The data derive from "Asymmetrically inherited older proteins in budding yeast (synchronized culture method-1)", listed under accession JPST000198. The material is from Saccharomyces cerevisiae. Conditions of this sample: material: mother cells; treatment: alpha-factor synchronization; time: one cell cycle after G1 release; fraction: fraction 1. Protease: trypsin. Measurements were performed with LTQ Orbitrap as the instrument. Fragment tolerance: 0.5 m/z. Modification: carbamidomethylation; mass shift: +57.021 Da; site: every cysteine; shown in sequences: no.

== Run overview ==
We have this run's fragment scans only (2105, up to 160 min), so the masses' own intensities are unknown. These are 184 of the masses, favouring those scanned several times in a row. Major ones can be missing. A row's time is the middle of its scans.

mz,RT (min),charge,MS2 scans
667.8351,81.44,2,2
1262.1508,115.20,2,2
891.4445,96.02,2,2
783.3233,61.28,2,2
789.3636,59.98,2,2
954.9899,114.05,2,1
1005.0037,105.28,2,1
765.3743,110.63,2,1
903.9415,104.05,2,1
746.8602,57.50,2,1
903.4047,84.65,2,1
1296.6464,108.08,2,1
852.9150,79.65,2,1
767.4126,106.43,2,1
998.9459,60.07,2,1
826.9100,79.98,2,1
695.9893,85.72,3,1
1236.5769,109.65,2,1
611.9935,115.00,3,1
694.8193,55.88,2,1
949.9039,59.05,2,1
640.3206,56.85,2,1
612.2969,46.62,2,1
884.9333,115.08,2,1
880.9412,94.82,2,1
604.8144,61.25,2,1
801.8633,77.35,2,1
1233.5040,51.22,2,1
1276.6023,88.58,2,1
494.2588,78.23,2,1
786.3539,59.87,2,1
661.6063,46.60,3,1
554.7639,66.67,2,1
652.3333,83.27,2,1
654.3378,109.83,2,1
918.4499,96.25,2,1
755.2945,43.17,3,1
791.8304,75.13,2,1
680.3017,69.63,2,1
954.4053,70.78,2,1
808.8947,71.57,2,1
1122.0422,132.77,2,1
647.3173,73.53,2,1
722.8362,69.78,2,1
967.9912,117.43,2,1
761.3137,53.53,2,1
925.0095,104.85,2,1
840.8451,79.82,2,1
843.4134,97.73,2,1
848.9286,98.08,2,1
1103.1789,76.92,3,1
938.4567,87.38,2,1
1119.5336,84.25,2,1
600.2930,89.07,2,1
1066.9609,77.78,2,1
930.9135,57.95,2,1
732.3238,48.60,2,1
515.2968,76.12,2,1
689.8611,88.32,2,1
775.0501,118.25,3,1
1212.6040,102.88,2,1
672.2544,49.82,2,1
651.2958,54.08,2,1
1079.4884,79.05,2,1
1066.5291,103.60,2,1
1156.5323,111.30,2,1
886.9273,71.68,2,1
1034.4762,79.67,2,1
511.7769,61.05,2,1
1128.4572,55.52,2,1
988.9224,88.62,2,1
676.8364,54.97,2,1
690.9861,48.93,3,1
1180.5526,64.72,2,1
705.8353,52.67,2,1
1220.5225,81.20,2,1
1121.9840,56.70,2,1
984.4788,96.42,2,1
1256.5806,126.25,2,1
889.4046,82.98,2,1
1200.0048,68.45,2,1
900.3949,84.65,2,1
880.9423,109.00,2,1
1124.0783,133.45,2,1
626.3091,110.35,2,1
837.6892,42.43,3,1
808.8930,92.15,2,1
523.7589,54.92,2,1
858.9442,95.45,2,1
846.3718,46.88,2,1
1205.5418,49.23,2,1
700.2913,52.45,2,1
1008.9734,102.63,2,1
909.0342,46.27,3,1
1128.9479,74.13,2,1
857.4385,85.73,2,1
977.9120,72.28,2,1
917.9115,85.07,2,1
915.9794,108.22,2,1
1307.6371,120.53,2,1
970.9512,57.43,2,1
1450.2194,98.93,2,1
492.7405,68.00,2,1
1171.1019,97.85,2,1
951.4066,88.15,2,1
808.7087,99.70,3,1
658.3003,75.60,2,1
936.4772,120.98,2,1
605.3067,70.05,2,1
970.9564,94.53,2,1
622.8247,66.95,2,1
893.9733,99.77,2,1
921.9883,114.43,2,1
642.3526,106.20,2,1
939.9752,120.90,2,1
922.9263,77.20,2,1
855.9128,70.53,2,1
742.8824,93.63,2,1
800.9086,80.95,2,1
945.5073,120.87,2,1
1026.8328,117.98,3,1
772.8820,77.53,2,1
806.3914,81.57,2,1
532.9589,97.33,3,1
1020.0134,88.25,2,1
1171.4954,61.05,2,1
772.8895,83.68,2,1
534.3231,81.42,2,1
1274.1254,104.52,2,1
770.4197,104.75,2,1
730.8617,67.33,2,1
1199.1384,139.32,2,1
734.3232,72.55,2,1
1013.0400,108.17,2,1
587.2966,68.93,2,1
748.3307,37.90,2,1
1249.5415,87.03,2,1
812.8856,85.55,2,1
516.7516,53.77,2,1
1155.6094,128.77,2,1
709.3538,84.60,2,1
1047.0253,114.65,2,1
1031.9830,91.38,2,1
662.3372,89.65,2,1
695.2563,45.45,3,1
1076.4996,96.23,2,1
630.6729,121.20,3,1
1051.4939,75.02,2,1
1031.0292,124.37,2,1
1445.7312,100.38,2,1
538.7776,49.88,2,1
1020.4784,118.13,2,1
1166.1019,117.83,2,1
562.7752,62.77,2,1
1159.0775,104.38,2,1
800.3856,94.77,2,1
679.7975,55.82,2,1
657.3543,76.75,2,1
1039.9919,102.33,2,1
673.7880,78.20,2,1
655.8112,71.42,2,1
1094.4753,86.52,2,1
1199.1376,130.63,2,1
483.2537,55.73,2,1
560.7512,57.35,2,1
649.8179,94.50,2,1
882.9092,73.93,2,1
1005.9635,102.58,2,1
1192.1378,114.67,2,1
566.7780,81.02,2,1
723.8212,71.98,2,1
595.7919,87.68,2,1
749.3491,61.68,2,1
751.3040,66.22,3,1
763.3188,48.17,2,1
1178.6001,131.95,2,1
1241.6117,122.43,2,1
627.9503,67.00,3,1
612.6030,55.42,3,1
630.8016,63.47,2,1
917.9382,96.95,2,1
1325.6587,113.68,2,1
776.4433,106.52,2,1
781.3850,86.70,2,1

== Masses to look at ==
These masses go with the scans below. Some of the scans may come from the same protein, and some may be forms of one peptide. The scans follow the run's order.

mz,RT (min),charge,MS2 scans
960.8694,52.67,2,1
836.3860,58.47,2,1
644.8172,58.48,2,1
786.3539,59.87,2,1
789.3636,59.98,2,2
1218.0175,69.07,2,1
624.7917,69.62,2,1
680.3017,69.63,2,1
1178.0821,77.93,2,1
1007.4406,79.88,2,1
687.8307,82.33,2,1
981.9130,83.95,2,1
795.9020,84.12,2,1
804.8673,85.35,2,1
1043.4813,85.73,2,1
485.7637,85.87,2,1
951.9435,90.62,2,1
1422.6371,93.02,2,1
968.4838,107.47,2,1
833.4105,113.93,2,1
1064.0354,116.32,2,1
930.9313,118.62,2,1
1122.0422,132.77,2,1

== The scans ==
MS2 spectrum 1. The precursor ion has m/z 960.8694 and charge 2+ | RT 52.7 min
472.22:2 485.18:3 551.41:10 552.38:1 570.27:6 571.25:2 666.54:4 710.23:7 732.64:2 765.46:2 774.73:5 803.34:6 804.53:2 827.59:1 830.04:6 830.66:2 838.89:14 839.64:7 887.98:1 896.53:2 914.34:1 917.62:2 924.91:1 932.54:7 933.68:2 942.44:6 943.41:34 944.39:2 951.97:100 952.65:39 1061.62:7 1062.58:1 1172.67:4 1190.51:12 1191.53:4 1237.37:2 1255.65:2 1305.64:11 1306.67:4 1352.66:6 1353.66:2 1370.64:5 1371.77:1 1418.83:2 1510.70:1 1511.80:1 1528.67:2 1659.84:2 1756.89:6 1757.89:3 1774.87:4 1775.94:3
Interpreted peaks: 551.41 = y5; 666.54 = y6 +D; 803.34 = y7 +H; 932.54 = y8 +E; 1061.62 = y9 +E; 1190.51 = y10 +E; 1305.64 = y11 +D; 1418.83 = y12 +L; 710.23 = y12^2+; 774.73 = y13^2+ +E; 838.89 = y14^2+ +E; 896.53 = y15^2+ +D; 1255.65 = b10; 1370.64 = b11 +D; 1528.67 = b13 +SA; 1172.67 = y10-H2O; 830.04 = y14-H2O^2+; 485.18 = b4-H2O; 1352.66 = b11-H2O; 1510.70 = b13-H2O; 1756.89 = b15-H2O; 951.97 = precursor-H2O^2+; 552.38 = y5 isotope; 804.53 = y7 isotope; 933.68 = y8 isotope; 1062.58 = y9 isotope; 1191.53 = y10 isotope; 1306.67 = y11 isotope; 1353.66 = b11-H2O isotope; 1371.77 = b11 isotope; 1511.80 = b13-H2O isotope; 1757.89 = b15-H2O isotope
Top candidate: EDEELDEEEHDSAMDK
Match confidence: firm
From: U3 small nucleolar RNA-associated protein MPP10 (MPP10, P47083)

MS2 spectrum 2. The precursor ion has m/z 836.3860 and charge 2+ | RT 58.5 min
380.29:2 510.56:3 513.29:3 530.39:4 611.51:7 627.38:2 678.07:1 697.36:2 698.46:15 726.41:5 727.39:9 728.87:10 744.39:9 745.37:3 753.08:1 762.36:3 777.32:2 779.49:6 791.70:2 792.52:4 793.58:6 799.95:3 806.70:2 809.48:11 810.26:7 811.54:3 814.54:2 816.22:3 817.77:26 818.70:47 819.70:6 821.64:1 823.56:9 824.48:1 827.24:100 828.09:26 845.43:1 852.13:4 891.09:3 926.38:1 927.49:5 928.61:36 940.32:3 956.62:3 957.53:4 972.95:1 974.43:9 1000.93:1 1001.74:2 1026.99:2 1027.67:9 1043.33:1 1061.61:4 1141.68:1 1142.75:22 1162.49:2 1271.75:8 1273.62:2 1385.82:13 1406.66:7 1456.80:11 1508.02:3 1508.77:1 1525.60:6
Interpreted peaks: 510.56 = y4; 611.51 = y5 +T; 698.46 = y6 +S; 928.61 = y8 +TE; 1027.67 = y9 +V; 1142.75 = y10 +D; 1271.75 = y11 +E; 1385.82 = y12 +N; 1456.80 = y13 +A; 728.87 = y13^2+; 779.49 = y14^2+ +T; 530.39 = b5; 744.39 = b7 +DV; 974.43 = b9 +TE; 1061.61 = b10 +S; 1406.66 = b13 +TED; 809.48 = y7-H2O; 513.29 = b5-NH3; 627.38 = b6-H2O; 726.41 = b7-H2O; 727.39 = b7-NH3; 956.62 = b9-H2O; 957.53 = b9-NH3; 1273.62 = b12-H2O; 827.24 = precursor-H2O^2+; 745.37 = b7 isotope
Top candidate: NTANEDVTESTEDLK(+6.02)
Match confidence: firm
From: Late secretory pathway protein AVL9 (AVL9, Q12500)

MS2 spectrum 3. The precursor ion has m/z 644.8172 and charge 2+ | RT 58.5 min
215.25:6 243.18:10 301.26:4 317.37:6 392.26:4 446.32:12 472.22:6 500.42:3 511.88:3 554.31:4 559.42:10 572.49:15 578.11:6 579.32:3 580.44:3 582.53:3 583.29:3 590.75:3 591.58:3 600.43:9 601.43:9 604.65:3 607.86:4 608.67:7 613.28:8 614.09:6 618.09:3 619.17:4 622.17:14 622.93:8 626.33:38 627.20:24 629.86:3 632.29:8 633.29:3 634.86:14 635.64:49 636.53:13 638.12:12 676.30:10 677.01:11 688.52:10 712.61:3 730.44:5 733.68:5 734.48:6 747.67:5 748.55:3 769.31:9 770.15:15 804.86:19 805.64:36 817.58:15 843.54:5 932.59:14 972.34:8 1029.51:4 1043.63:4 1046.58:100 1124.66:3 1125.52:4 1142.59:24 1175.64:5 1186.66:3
Interpreted peaks: 317.37 = y3 +AVK; 446.32 = y4 +E; 559.42 = y5 +L; 688.52 = y6 +E; 817.58 = y7 +E; 932.59 = y8 +D; 1046.58 = y9 +N; 1175.64 = y10 +E; 243.18 = b2 +IE; 472.22 = b4 +ND; 730.44 = b6 +EE; 843.54 = b7 +L; 1043.63 = b9 +EA; 1142.59 = b10 +V; 1029.51 = y9-NH3; 1124.66 = b10-H2O; 1125.52 = b10-NH3; 215.25 = a2; 635.64 = precursor-H2O^2+
Top candidate: IENDEELEAVK
Match confidence: firm
From: Protein BFR2 (BFR2, Q06631)

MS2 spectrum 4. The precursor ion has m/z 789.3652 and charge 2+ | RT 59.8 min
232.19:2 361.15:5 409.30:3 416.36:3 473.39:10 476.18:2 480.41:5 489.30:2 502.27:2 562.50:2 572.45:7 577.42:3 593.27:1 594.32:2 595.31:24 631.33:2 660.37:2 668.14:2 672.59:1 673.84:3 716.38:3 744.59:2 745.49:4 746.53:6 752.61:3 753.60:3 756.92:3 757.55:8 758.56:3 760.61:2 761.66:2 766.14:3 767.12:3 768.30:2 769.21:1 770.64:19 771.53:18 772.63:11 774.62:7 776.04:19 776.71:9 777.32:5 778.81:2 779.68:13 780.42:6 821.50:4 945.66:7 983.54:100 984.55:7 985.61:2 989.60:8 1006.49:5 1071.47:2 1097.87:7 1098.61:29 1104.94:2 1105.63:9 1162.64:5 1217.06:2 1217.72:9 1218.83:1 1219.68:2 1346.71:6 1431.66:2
Interpreted peaks: 989.60 = y10; 1217.72 = y12 +LD; 1346.71 = y13 +E; 673.84 = y13^2+; 361.15 = b3 +ACE; 745.49 = y8-H2O; 746.53 = y8-NH3; 983.54 = b9-NH3; 780.42 = precursor-H2O^2+; 984.55 = b9-NH3 isotope; 1218.83 = y12 isotope
Top candidate: ACELDPEGQVGGPDK(+6.02)
Match confidence: speculative
From: Assembly chaperone of RPL4 (ACL4, Q03771), if the peptide is right

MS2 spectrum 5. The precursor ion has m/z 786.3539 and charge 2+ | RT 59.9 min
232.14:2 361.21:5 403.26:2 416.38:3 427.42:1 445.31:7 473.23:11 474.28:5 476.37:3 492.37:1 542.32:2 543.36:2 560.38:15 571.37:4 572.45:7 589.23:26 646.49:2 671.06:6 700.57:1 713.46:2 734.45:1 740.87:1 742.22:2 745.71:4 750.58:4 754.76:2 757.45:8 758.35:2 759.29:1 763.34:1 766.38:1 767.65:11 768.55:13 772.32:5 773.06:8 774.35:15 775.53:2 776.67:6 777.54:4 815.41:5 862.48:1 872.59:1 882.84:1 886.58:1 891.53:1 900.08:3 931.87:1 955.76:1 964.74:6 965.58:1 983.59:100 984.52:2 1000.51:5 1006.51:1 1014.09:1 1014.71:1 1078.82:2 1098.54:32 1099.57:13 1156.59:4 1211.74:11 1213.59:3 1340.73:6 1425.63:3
Interpreted peaks: 416.38 = y4; 473.23 = y5 +G; 572.45 = y6 +V; 757.45 = y8 +GQ; 983.59 = y10 +PE; 1098.54 = y11 +D; 1211.74 = y12 +L; 1340.73 = y13 +E; 671.06 = y13^2+; 361.21 = b3 +ACE; 474.28 = b4 +L; 589.23 = b5 +D; 815.41 = b7 +PE; 1000.51 = b9 +GQ; 1099.57 = b10 +V; 1156.59 = b11 +G; 1213.59 = b12 +G; 1425.63 = b14 +PD; 571.37 = b5-H2O; 758.35 = y8 isotope; 984.52 = y10 isotope
Top candidate: ACELDPEGQVGGPDK
Match confidence: firm
From: Assembly chaperone of RPL4 (ACL4, Q03771)

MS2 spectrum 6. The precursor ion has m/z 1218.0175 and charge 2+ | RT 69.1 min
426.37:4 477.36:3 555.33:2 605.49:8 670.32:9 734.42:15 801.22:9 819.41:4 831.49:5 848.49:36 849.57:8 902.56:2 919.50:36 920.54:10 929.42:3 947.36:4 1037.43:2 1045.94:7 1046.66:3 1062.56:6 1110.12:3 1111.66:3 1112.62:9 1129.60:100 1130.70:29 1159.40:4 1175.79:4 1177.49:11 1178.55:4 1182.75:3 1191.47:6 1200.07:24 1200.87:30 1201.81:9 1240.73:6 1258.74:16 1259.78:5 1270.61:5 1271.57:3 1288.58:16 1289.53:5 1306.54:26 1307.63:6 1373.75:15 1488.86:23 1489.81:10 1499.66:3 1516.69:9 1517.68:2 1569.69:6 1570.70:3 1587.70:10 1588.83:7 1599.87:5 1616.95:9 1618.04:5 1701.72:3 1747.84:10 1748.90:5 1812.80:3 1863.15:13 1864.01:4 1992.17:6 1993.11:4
Interpreted peaks: 477.36 = y4; 605.49 = y5 +Q; 734.42 = y6 +E; 848.49 = y7 +N; 919.50 = y8 +A; 1129.60 = y10 +PL; 1258.74 = y11 +E; 1373.75 = y12 +D; 1488.86 = y13 +D; 1616.95 = y14 +Q; 1747.84 = y15 +M; 1045.94 = y18^2+ +VED; 1110.12 = y19^2+ +Q; 819.41 = b7; 947.36 = b8 +Q; 1062.56 = b9 +D; 1177.49 = b10 +D; 1306.54 = b11 +E; 1516.69 = b13 +PL; 1587.70 = b14 +A; 1701.72 = b15 +N; 831.49 = y7-NH3; 902.56 = y8-NH3; 1111.66 = y10-H2O; 1112.62 = y10-NH3; 1240.73 = y11-H2O; 1599.87 = y14-NH3; 426.37 = b4-H2O; 555.33 = b5-H2O; 670.32 = b6-H2O; 929.42 = b8-H2O; 1159.40 = b10-H2O; 1288.58 = b11-H2O; 1499.66 = b13-NH3; 1569.69 = b14-H2O; 1812.80 = b16-H2O; 849.57 = y7 isotope; 920.54 = y8 isotope; 1130.70 = y10 isotope; 1178.55 = b10 isotope; 1259.78 = y11 isotope; 1307.63 = b11 isotope; 1489.81 = y13 isotope; 1517.68 = b13 isotope; 1588.83 = b14 isotope; 1618.04 = y14 isotope; 1748.90 = y15 isotope
Top candidate: ESQVEDMQDDEPLANEQNTSR
Match confidence: firm
From: Essential nuclear protein 1 (ENP1, P38333)

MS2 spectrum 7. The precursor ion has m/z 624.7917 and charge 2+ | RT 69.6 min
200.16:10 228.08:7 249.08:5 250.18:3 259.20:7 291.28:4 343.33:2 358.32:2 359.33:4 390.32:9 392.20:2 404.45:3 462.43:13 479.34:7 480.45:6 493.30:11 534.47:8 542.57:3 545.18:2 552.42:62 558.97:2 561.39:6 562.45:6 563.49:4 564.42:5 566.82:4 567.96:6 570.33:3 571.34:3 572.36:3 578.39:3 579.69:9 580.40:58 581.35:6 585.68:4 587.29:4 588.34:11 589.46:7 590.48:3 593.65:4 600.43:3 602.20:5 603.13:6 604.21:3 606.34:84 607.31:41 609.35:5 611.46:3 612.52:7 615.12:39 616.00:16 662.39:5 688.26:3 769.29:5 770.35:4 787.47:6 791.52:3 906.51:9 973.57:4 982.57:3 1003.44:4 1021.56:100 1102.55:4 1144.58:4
Interpreted peaks: 462.43 = y3 +WEK; 561.39 = y4 +V; 662.39 = y5 +T; 791.52 = y6 +E; 906.51 = y7 +D; 1021.56 = y8 +D; 228.08 = b2 +NI; 343.33 = b3 +D; 587.29 = b5 +DE; 688.26 = b6 +T; 787.47 = b7 +V; 973.57 = b8 +W; 1102.55 = b9 +E; 259.20 = y2-NH3; 1003.44 = y8-H2O; 570.33 = b5-NH3; 200.16 = a2
Top candidate: NIDDETVWEK
Match confidence: firm
From: Histone-lysine N-methyltransferase SET5 (SET5, P38890)

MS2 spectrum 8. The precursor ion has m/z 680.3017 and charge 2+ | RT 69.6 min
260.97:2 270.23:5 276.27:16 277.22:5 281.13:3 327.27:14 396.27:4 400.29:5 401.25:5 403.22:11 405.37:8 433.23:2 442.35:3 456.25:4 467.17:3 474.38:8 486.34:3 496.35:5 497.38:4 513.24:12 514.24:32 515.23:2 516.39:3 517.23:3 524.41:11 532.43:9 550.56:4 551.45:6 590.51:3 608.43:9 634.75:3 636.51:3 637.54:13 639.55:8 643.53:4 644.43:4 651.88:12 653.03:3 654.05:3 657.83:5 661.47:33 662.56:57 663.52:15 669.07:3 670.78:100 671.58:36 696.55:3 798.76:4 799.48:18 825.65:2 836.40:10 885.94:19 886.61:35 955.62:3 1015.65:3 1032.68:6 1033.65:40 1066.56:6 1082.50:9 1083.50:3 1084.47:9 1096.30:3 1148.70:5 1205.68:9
Interpreted peaks: 524.41 = y4; 639.55 = y5 +D; 799.48 = y6 +C; 400.29 = y6^2+; 886.61 = y7 +S; 1033.65 = y8 +F; 1148.70 = y9 +D; 1205.68 = y10 +G; 651.88 = y11^2+ +P; 327.27 = b4; 474.38 = b5 +F; 836.40 = b8 +SCD; 1015.65 = y8-H2O; 456.25 = b5-H2O
Top candidate: GPGDFSCDLETR(+6.02)
Match confidence: firm
From: Probable ATP-dependent permease (ADP1, P25371)

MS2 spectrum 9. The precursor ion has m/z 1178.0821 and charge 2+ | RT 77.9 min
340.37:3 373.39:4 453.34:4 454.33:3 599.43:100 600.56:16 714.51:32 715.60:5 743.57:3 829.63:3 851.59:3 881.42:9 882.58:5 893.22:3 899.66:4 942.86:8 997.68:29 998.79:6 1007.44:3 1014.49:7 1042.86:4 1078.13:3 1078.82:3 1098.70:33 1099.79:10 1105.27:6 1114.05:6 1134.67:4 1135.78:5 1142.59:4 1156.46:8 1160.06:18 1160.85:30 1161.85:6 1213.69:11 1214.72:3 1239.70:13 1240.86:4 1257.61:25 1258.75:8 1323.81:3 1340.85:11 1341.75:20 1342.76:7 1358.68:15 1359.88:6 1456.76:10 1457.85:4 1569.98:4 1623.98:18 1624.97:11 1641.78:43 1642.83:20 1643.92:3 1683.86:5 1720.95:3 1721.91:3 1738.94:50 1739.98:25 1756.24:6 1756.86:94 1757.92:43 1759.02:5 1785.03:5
Interpreted peaks: 373.39 = y3 +LLK; 599.43 = y5 +PE; 714.51 = y6 +D; 829.63 = y7 +D; 997.68 = y9 +PA; 1098.70 = y10 +T; 1213.69 = y11 +D; 1341.75 = y12 +K; 1456.76 = y13 +D; 1569.98 = y14 +L; 1683.86 = y15 +N; 1785.03 = y16 +T; 893.22 = y16^2+; 942.86 = y17^2+ +V; 1078.13 = y20^2+ +AAE; 899.66 = b9; 1014.49 = b10 +D; 1142.59 = b11 +K; 1257.61 = b12 +D; 1358.68 = b13 +T; 1641.78 = b16 +PAD; 1756.86 = b17 +D; 1323.81 = y12-H2O; 881.42 = b9-H2O; 1239.70 = b12-H2O; 1738.94 = b17-H2O; 600.56 = y5 isotope; 715.60 = y6 isotope; 998.79 = y9 isotope; 1099.79 = y10 isotope; 1214.72 = y11 isotope; 1240.86 = b12-H2O isotope; 1258.75 = b12 isotope; 1342.76 = y12 isotope; 1359.88 = b13 isotope; 1457.85 = y13 isotope; 1642.83 = b16 isotope; 1739.98 = b17-H2O isotope; 1757.92 = b17 isotope
Top candidate: EAAAEVTNLDKDTPADDPELLK
Match confidence: firm
From: DNA-directed RNA polymerase I subunit RPA190 (RPA190, P10964)

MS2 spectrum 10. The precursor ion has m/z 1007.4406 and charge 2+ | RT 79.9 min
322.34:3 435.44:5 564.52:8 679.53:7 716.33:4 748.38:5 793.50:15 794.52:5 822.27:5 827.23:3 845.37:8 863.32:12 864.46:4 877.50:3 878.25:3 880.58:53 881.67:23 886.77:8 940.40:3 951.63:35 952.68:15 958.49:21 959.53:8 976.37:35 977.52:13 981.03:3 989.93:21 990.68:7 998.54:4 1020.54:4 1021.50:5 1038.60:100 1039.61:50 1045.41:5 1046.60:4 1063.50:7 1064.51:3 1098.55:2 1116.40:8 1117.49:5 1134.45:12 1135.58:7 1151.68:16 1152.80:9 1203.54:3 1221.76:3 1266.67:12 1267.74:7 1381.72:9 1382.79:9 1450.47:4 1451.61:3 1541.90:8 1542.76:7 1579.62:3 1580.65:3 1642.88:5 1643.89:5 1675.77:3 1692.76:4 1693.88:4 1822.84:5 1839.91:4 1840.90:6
Interpreted peaks: 322.34 = y2 +FR; 435.44 = y3 +L; 564.52 = y4 +E; 679.53 = y5 +D; 793.50 = y6 +N; 880.58 = y7 +S; 951.63 = y8 +A; 1038.60 = y9 +S; 1151.68 = y10 +I; 1266.67 = y11 +D; 1381.72 = y12 +D; 1541.90 = y13 +C; 1642.88 = y14 +T; 886.77 = y15^2+ +E; 748.38 = b6; 863.32 = b7 +D; 976.37 = b8 +I; 1063.50 = b9 +S; 1134.45 = b10 +A; 1221.76 = b11 +S; 1450.47 = b13 +ND; 1579.62 = b14 +E; 1692.76 = b15 +L; 1839.91 = b16 +F; 1020.54 = y9-H2O; 1021.50 = y9-NH3; 845.37 = b7-H2O; 958.49 = b8-H2O; 1045.41 = b9-H2O; 1203.54 = b11-H2O; 1675.77 = b15-NH3; 1822.84 = b16-NH3; 998.54 = precursor-H2O^2+; 794.52 = y6 isotope; 864.46 = b7 isotope; 881.67 = y7 isotope; 952.68 = y8 isotope; 959.53 = b8-H2O isotope; 977.52 = b8 isotope; 1039.61 = y9 isotope; 1046.60 = b9-H2O isotope; 1064.51 = b9 isotope; 1135.58 = b10 isotope; 1152.80 = y10 isotope; 1267.74 = y11 isotope; 1382.79 = y12 isotope; 1451.61 = b13 isotope; 1542.76 = y13 isotope; 1580.65 = b14 isotope; 1643.89 = y14 isotope; 1693.88 = b15 isotope
Top candidate: LEETCDDISASNDELFR
Match confidence: firm
From: T-complex protein 1 subunit epsilon (CCT5, P40413)

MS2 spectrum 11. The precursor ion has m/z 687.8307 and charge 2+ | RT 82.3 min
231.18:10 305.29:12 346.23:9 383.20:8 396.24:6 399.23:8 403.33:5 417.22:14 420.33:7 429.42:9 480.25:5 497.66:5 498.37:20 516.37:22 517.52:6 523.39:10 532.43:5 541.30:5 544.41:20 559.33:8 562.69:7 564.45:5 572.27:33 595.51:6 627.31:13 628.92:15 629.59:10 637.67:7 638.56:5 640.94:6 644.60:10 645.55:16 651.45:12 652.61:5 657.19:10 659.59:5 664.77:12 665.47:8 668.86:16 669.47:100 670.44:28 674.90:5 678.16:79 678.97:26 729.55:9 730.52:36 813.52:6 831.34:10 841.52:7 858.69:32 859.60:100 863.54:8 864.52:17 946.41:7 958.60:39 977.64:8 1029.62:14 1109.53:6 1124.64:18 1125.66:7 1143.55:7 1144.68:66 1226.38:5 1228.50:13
Interpreted peaks: 429.42 = y3 +YLK(+6.02); 544.41 = y4 +D; 730.52 = y5 +W; 859.60 = y6 +E; 958.60 = y7 +V; 1029.62 = y8 +A; 1144.68 = y9 +D; 231.18 = b2 +TE; 346.23 = b3 +D; 417.22 = b4 +A; 516.37 = b5 +V; 831.34 = b7 +EW; 946.41 = b8 +D; 1109.53 = b9 +Y; 841.52 = y6-H2O; 399.23 = b4-H2O; 498.37 = b5-H2O; 627.31 = b6-H2O; 813.52 = b7-H2O; 517.52 = b5 isotope
Top candidate: TEDAVEWDYLK(+6.02)
Match confidence: firm
From: Glucan 1,3-beta-glucosidase 2 (EXG2, P52911)

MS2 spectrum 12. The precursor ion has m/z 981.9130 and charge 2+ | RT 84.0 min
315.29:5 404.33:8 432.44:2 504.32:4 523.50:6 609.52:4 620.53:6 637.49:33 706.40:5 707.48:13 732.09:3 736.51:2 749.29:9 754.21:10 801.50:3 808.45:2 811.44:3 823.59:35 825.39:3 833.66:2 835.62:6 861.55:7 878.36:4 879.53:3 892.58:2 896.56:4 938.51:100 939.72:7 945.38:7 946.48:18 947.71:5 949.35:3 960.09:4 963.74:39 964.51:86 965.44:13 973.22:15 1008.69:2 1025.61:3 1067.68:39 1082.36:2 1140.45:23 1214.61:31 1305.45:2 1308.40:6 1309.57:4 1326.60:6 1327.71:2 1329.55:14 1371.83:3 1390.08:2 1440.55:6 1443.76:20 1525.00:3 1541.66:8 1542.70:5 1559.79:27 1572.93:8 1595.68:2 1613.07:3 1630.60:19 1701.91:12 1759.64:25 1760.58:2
Interpreted peaks: 523.50 = y5; 637.49 = y6 +N; 823.59 = y7 +W; 938.51 = y8 +D; 1067.68 = y9 +E; 1214.61 = y10 +F; 1329.55 = y11 +D; 1443.76 = y12 +N; 1572.93 = y13 +E; 1701.91 = y14 +E; 749.29 = b6; 896.56 = b7 +F; 1025.61 = b8 +E; 1140.45 = b9 +D; 1326.60 = b10 +W; 1440.55 = b11 +N; 620.53 = y6-NH3; 878.36 = b7-H2O; 1308.40 = b10-H2O; 973.22 = precursor-H2O^2+; 1327.71 = b10 isotope
Top candidate: TCEENDFEDWNLAEGK(+6.02)
Match confidence: firm
From: Vacuolar protein sorting/targeting protein VPS10 (PEP1, P32319)

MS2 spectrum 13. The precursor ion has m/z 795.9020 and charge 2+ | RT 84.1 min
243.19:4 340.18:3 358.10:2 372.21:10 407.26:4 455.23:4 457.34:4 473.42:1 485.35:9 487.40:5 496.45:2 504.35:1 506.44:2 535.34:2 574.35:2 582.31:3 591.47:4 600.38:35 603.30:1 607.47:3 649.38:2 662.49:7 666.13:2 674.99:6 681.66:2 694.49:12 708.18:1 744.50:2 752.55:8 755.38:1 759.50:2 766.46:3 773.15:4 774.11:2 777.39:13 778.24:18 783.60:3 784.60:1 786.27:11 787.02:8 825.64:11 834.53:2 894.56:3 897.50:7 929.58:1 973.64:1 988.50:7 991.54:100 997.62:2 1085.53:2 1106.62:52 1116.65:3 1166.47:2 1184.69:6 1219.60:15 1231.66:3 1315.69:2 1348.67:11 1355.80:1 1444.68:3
Interpreted peaks: 407.26 = y3 +MEK; 607.47 = y5 +TV; 694.49 = y6 +S; 894.56 = y8 +SL; 991.54 = y9 +P; 496.45 = y9^2+; 1106.62 = y10 +D; 1219.60 = y11 +I; 1348.67 = y12 +E; 674.99 = y12^2+; 243.19 = b2 +LE; 372.21 = b3 +E; 485.35 = b4 +I; 600.38 = b5 +D; 897.50 = b8 +PSL; 1184.69 = b11 +STV; 1315.69 = b12 +M; 1444.68 = b13 +E; 487.40 = y9-H2O^2+; 582.31 = b5-H2O; 766.46 = b7-H2O; 457.34 = a4; 787.02 = precursor-H2O^2+
Top candidate: LEEIDPSLSTVMEK
Match confidence: firm
From: Cu(2+) suppressing and bleomycin sensitive protein 1 (CUB1, Q08977)

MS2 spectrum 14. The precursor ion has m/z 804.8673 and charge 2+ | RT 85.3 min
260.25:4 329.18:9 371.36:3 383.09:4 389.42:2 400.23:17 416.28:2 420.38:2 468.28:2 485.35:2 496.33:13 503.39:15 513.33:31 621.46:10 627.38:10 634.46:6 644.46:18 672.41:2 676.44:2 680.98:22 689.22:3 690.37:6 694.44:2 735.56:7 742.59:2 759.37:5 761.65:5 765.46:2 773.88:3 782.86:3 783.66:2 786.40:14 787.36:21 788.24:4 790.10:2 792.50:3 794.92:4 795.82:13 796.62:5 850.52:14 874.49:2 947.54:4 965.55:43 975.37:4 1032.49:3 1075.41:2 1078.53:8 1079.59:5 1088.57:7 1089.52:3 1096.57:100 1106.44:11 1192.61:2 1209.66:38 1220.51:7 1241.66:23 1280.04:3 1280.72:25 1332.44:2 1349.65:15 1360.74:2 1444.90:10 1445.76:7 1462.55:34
Interpreted peaks: 260.25 = y2 +IK; 389.42 = y3 +E; 503.39 = y4 +N; 634.46 = y5 +M; 735.56 = y6 +T; 850.52 = y7 +D; 965.55 = y8 +D; 1096.57 = y9 +M; 1209.66 = y10 +I; 1280.72 = y11 +A; 690.37 = y12^2+ +V; 329.18 = b3 +DNV; 400.23 = b4 +A; 513.33 = b5 +I; 644.46 = b6 +M; 759.37 = b7 +D; 874.49 = b8 +D; 975.37 = b9 +T; 1106.44 = b10 +M; 1220.51 = b11 +N; 1349.65 = b12 +E; 1462.55 = b13 +I; 371.36 = y3-H2O; 496.33 = b5-NH3; 627.38 = b6-NH3; 1088.57 = b10-H2O; 795.82 = precursor-H2O^2+
Top candidate: DNVAIMDDTMNEIK
Match confidence: firm
From: Uncharacterized protein YLR287C (YLR287C, Q05881)

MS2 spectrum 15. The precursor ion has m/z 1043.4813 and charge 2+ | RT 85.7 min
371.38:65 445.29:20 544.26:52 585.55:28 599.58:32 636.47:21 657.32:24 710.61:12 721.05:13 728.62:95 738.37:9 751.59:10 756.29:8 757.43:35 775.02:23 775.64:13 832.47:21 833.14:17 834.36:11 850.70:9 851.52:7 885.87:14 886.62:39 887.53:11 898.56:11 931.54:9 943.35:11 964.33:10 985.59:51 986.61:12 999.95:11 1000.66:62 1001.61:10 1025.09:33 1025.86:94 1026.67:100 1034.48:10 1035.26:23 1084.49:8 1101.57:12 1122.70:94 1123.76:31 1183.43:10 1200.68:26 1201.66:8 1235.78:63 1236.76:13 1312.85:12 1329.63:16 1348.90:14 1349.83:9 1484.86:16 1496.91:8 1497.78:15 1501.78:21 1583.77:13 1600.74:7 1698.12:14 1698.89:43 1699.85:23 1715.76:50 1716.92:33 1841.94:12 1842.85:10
Interpreted peaks: 371.38 = y3 +PVR; 585.55 = y5 +VD; 757.43 = y7 +GD; 886.62 = y8 +E; 985.59 = y9 +V; 1122.70 = y10 +H; 1235.78 = y11 +I; 1348.90 = y12 +I; 775.02 = y14^2+ +AE; 832.47 = y15^2+ +D; 738.37 = b6; 1101.57 = b9 +IIH; 1200.68 = b10 +V; 1329.63 = b11 +E; 1501.78 = b13 +GD; 751.59 = b13^2+; 1600.74 = b14 +V; 1715.76 = b15 +D; 1084.49 = b9-NH3; 1034.48 = precursor-H2O^2+; 887.53 = y8 isotope; 986.61 = y9 isotope; 1123.76 = y10 isotope; 1201.66 = b10 isotope; 1236.76 = y11 isotope; 1349.83 = y12 isotope; 1716.92 = b15 isotope
Top candidate: CFDDAEIIHVEGDVDPVR
Match confidence: firm
From: Obg-like ATPase 1 (OLA1, P38219)

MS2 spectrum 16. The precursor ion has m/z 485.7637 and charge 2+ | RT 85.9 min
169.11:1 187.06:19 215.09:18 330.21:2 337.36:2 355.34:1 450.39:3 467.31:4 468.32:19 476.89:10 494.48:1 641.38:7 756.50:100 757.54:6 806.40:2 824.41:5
Interpreted peaks: 641.38 = y5; 756.50 = y6 +D; 215.09 = b2 +DV; 330.21 = b3 +D; 187.06 = a2; 476.89 = precursor-H2O^2+; 757.54 = y6 isotope
Top candidate: DVDFDLIK(+6.02)
Match confidence: fair
From: T-complex protein 1 subunit epsilon (CCT5, P40413), if the peptide is right

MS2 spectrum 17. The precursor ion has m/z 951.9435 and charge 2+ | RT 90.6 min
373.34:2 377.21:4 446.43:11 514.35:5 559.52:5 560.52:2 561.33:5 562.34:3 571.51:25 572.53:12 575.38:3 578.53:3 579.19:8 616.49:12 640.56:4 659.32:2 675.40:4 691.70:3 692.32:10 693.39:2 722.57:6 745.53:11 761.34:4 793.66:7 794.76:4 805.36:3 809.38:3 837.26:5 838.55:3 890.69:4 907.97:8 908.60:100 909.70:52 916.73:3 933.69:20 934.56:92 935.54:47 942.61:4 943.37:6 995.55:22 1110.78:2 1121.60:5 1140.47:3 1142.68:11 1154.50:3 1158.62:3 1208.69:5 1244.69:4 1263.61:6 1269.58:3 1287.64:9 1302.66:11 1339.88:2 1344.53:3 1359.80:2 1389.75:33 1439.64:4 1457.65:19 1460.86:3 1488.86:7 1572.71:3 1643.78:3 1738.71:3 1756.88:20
Interpreted peaks: 446.43 = y4; 559.52 = y5 +I; 616.49 = y6 +G; 745.53 = y7 +E; 908.60 = y8 +Y; 1142.68 = y10 +FS; 1302.66 = y11 +C; 1389.75 = y12 +S; 1488.86 = y13 +V; 916.73 = y16^2+ +DVE; 514.35 = b5; 761.34 = b7 +SC; 1158.62 = b10 +FSY; 1287.64 = b11 +E; 1344.53 = b12 +G; 1457.65 = b13 +I; 1572.71 = b14 +D; 1643.78 = b15 +A; 1756.88 = b16 +I; 1269.58 = b11-H2O; 1439.64 = b13-H2O; 995.55 = b9 or y9; 560.52 = y5 isotope; 909.70 = y8 isotope
Top candidate: ADVEVSCFSYEGIDAIK
Match confidence: firm
From: Eukaryotic translation initiation factor 2 subunit alpha (SUI2, P20459)

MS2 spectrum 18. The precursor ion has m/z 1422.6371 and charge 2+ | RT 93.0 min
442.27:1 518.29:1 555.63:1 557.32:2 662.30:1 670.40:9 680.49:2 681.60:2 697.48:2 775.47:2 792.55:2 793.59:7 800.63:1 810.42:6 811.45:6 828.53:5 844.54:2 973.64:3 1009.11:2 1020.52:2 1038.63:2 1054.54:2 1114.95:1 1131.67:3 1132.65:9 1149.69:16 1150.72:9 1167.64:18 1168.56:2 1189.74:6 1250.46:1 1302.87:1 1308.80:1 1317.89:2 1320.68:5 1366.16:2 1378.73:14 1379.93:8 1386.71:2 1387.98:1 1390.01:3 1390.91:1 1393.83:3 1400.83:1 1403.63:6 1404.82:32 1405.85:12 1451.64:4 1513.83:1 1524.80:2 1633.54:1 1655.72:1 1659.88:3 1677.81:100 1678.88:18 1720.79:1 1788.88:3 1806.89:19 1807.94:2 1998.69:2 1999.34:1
Interpreted peaks: 681.60 = y7; 844.54 = y8 +Y; 973.64 = y9 +E; 1189.74 = y11 +SE; 1320.68 = y12 +M; 1451.64 = y13 +M; 1677.81 = y15 +PE; 1806.89 = y16 +E; 670.40 = b6; 828.53 = b8 +GT; 1038.63 = b10 +PL; 1167.64 = b11 +E; 1393.83 = b13 +PE; 1524.80 = b14 +M; 1659.88 = y15-H2O; 1788.88 = y16-H2O; 810.42 = b8-H2O; 1149.69 = b11-H2O; 1168.56 = b11 isotope; 1678.88 = y15 isotope; 1807.94 = y16 isotope
Top candidate: LPTNEDGTPLEPEMMSEEYYAAASAK
Match confidence: firm
From: Eukaryotic initiation factor 4F subunit p150 (TIF4631, P39935)

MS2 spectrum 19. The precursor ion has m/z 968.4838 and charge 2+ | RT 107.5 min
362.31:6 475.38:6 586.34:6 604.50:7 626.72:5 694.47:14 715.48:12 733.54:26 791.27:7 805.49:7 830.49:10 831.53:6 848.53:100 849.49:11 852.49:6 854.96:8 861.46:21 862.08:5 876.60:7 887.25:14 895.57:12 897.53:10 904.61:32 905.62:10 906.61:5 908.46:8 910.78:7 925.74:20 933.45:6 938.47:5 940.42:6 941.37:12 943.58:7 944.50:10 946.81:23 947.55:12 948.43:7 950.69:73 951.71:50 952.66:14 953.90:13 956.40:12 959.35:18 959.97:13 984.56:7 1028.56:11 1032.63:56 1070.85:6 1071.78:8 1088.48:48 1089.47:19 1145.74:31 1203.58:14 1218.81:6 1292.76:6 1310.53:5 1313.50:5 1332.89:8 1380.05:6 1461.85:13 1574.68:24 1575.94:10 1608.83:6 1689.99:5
Interpreted peaks: 362.31 = y3 +NTK; 475.38 = y4 +I; 604.50 = y5 +E; 733.54 = y6 +E; 848.53 = y7 +D; 1032.63 = y9 +AI; 1145.74 = y10 +L; 1292.76 = y11 +F; 1608.83 = y14 +NDS; 861.46 = y15^2+ +L; 904.61 = b8; 1088.48 = b10 +AI; 1203.58 = b11 +D; 1332.89 = b12 +E; 1461.85 = b13 +E; 1574.68 = b14 +I; 586.34 = y5-H2O; 715.48 = y6-H2O; 830.49 = y7-H2O; 943.58 = y8-H2O; 944.50 = y8-NH3; 1070.85 = b10-H2O; 1071.78 = b10-NH3; 876.60 = a8; 947.55 = a9; 959.35 = precursor-H2O^2+; 849.49 = y7 isotope; 905.62 = b8 isotope; 1089.47 = b10 isotope
Top candidate: DVLNDSFLAIDEEINTK
Match confidence: firm
From: Protein phosphatase 2C homolog 1 (PTC1, P35182)

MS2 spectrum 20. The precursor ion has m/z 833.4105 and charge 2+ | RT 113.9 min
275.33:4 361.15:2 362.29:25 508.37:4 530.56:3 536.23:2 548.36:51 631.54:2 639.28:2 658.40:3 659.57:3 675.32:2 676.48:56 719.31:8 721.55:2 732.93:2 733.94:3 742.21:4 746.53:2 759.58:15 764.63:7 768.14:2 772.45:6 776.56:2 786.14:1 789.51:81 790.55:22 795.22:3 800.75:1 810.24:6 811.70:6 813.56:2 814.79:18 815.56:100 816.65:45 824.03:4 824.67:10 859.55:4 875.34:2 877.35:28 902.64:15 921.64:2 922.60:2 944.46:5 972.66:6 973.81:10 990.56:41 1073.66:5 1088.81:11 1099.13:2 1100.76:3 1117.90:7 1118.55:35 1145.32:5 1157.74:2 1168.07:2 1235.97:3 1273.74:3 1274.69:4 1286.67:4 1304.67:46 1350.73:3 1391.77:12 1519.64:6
Interpreted peaks: 275.33 = y2 +QK; 362.29 = y3 +S; 548.36 = y4 +W; 676.48 = y5 +Q; 789.51 = y6 +L; 902.64 = y7 +L; 973.81 = y8 +A; 1088.81 = y9 +D; 1350.73 = y11 +DF; 719.31 = y12^2+ +S; 764.63 = b7; 877.35 = b8 +L; 990.56 = b9 +L; 1118.55 = b10 +Q; 1304.67 = b11 +W; 1391.77 = b12 +S; 1519.64 = b13 +Q; 658.40 = y5-H2O; 772.45 = y6-NH3; 675.32 = b6-H2O; 746.53 = b7-H2O; 859.55 = b8-H2O; 972.66 = b9-H2O; 1100.76 = b10-H2O; 1286.67 = b11-H2O; 824.67 = precursor-H2O^2+; 790.55 = y6 isotope
Top candidate: DLSDFDALLQWSQK
Match confidence: firm
From: Uncharacterized protein YOL098C (YOL098C, Q12496)

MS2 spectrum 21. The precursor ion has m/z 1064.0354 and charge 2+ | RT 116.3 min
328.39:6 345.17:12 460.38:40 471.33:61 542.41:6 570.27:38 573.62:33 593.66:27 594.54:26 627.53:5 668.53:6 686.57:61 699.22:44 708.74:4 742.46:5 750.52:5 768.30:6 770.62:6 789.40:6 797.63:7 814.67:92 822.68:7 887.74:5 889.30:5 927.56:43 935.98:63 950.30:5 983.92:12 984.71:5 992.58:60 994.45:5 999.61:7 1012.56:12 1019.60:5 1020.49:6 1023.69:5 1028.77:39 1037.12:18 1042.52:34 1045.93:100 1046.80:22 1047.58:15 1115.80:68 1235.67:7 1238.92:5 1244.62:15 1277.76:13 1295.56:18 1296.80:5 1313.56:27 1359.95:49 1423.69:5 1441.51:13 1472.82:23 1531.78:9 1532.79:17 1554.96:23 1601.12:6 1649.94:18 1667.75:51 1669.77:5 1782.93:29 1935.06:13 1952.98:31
Interpreted peaks: 345.17 = y3 +GLR; 460.38 = y4 +D; 573.62 = y5 +L; 686.57 = y6 +L; 814.67 = y7 +Q; 927.56 = y8 +L; 1028.77 = y9 +T; 1115.80 = y10 +S; 1244.62 = y11 +E; 1359.95 = y12 +D; 1472.82 = y13 +L; 1601.12 = y14 +Q; 768.30 = b6; 1012.56 = b8 +DE; 1313.56 = b11 +STL; 1441.51 = b12 +Q; 1554.96 = b13 +L; 1667.75 = b14 +L; 1782.93 = b15 +D; 1952.98 = b17 +GL; 328.39 = y3-NH3; 668.53 = y6-H2O; 797.63 = y7-NH3; 750.52 = b6-H2O; 994.45 = b8-H2O; 1295.56 = b11-H2O; 1423.69 = b12-H2O; 1649.94 = b14-H2O; 1935.06 = b17-H2O; 627.53 = a5
Top candidate: YFTDQLDESTLQLLDGLR
Match confidence: firm
From: Uncharacterized protein YLR287C (YLR287C, Q05881)

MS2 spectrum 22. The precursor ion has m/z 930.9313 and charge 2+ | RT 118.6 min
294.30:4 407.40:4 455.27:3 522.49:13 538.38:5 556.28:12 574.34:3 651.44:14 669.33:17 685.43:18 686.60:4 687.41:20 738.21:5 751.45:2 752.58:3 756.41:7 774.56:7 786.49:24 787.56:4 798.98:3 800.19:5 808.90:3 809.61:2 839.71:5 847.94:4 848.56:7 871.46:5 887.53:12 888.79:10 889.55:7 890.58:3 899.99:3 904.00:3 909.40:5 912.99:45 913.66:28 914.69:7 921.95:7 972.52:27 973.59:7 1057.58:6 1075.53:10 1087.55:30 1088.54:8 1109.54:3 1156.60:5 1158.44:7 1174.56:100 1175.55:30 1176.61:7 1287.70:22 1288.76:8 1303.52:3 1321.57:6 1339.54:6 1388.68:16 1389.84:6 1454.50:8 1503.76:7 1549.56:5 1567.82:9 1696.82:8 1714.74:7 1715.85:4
Interpreted peaks: 294.30 = y2 +FK; 407.40 = y3 +L; 522.49 = y4 +D; 685.43 = y5 +Y; 786.49 = y6 +T; 972.52 = y7 +W; 1087.55 = y8 +D; 1174.56 = y9 +S; 1287.70 = y10 +L; 1388.68 = y11 +T; 1503.76 = y12 +D; 752.58 = y12^2+; 808.90 = y13^2+ +L; 574.34 = b5; 687.41 = b6 +L; 774.56 = b7 +S; 1075.53 = b9 +DW; 1176.61 = b10 +T; 1339.54 = b11 +Y; 1454.50 = b12 +D; 1567.82 = b13 +L; 1714.74 = b14 +F; 1156.60 = y9-H2O; 455.27 = b4-H2O; 556.28 = b5-H2O; 669.33 = b6-H2O; 756.41 = b7-H2O; 871.46 = b8-H2O; 1057.58 = b9-H2O; 1321.57 = b11-H2O; 1696.82 = b14-H2O; 921.95 = precursor-H2O^2+; 686.60 = y5 isotope; 787.56 = y6 isotope; 973.59 = y7 isotope; 1088.54 = y8 isotope; 1175.55 = y9 isotope; 1288.76 = y10 isotope; 1389.84 = y11 isotope; 1715.85 = b14 isotope
Top candidate: EDLDTLSDWTYDLFK
Match confidence: firm
From: A-factor-processing enzyme (STE23, Q06010)

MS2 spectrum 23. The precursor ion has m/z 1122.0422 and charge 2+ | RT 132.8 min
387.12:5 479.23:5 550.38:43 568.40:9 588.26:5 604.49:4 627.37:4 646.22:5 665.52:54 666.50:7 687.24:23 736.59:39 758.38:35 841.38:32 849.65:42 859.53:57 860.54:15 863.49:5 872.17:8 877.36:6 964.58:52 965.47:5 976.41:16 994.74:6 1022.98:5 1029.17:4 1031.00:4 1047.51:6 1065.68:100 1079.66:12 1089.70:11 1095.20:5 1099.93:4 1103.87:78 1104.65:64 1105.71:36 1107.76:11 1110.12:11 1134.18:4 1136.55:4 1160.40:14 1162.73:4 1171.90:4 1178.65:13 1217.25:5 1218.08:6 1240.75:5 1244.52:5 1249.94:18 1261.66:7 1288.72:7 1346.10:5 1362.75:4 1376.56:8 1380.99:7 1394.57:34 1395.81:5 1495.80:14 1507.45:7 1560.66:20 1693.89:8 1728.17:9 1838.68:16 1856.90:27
Interpreted peaks: 550.38 = y4; 665.52 = y5 +D; 736.59 = y6 +A; 849.65 = y7 +L; 964.58 = y8 +D; 1065.68 = y9 +T; 1136.55 = y10 +A; 1249.94 = y11 +L; 1380.99 = y12 +M; 1495.80 = y13 +D; 1728.17 = y15 +TM; 863.49 = b8; 994.74 = b9 +M; 1107.76 = b10 +L; 1178.65 = b11 +A; 1394.57 = b13 +TD; 1693.89 = b16 +LAD; 1856.90 = b17 +Y; 1362.75 = y12-H2O; 976.41 = b9-H2O; 1089.70 = b10-H2O; 1261.66 = b12-H2O; 1376.56 = b13-H2O; 1560.66 = b15-H2O; 1079.66 = a10; 666.50 = y5 isotope; 965.47 = y8 isotope
Top candidate: MEAALTMDMLATDLADYLVR
Match confidence: firm
From: Argininosuccinate lyase (ARG4, P04076)

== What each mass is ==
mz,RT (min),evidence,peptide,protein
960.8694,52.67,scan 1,EDEELDEEEHDSAMDK,MPP10
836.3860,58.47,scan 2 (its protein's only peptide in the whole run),NTANEDVTESTEDLK(+6.02),AVL9 (rests on one peptide)
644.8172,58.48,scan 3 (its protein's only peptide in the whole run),IENDEELEAVK,BFR2 (rests on one peptide)
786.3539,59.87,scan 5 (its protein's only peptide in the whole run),ACELDPEGQVGGPDK,ACL4 (rests on one peptide)
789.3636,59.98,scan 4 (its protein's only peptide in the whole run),ACELDPEGQVGGPDK(+6.02) (only a guess),"ACL4, if the peptide is right (rests on one peptide)"
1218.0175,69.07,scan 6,ESQVEDMQDDEPLANEQNTSR,ENP1
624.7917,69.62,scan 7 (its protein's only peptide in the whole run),NIDDETVWEK,SET5 (rests on one peptide)
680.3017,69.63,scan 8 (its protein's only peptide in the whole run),GPGDFSCDLETR(+6.02),ADP1 (rests on one peptide)
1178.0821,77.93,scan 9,EAAAEVTNLDKDTPADDPELLK,RPA190
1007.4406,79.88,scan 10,LEETCDDISASNDELFR,CCT5
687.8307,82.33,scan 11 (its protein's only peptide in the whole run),TEDAVEWDYLK(+6.02),EXG2 (rests on one peptide)
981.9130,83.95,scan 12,TCEENDFEDWNLAEGK(+6.02),PEP1
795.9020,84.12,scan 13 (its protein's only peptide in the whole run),LEEIDPSLSTVMEK,CUB1 (rests on one peptide)
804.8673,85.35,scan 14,DNVAIMDDTMNEIK,YLR287C
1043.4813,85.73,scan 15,CFDDAEIIHVEGDVDPVR,OLA1
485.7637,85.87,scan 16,DVDFDLIK(+6.02) (uncertain),"CCT5, if the peptide is right"
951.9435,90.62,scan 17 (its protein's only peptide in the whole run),ADVEVSCFSYEGIDAIK,SUI2 (rests on one peptide)
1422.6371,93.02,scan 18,LPTNEDGTPLEPEMMSEEYYAAASAK,TIF4631
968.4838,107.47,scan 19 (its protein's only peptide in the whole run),DVLNDSFLAIDEEINTK,PTC1 (rests on one peptide)
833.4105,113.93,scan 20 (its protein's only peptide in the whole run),DLSDFDALLQWSQK,YOL098C (rests on one peptide)
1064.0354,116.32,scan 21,YFTDQLDESTLQLLDGLR,YLR287C
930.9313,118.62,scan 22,EDLDTLSDWTYDLFK,STE23
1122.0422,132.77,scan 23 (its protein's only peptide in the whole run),MEAALTMDMLATDLADYLVR,ARG4 (rests on one peptide)

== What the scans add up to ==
- Scans 14 and 21: 2 peptides of Uncharacterized protein YLR287C (YLR287C, Q05881). These scans cover residues 113-130 and 184-197 of its 355 residues.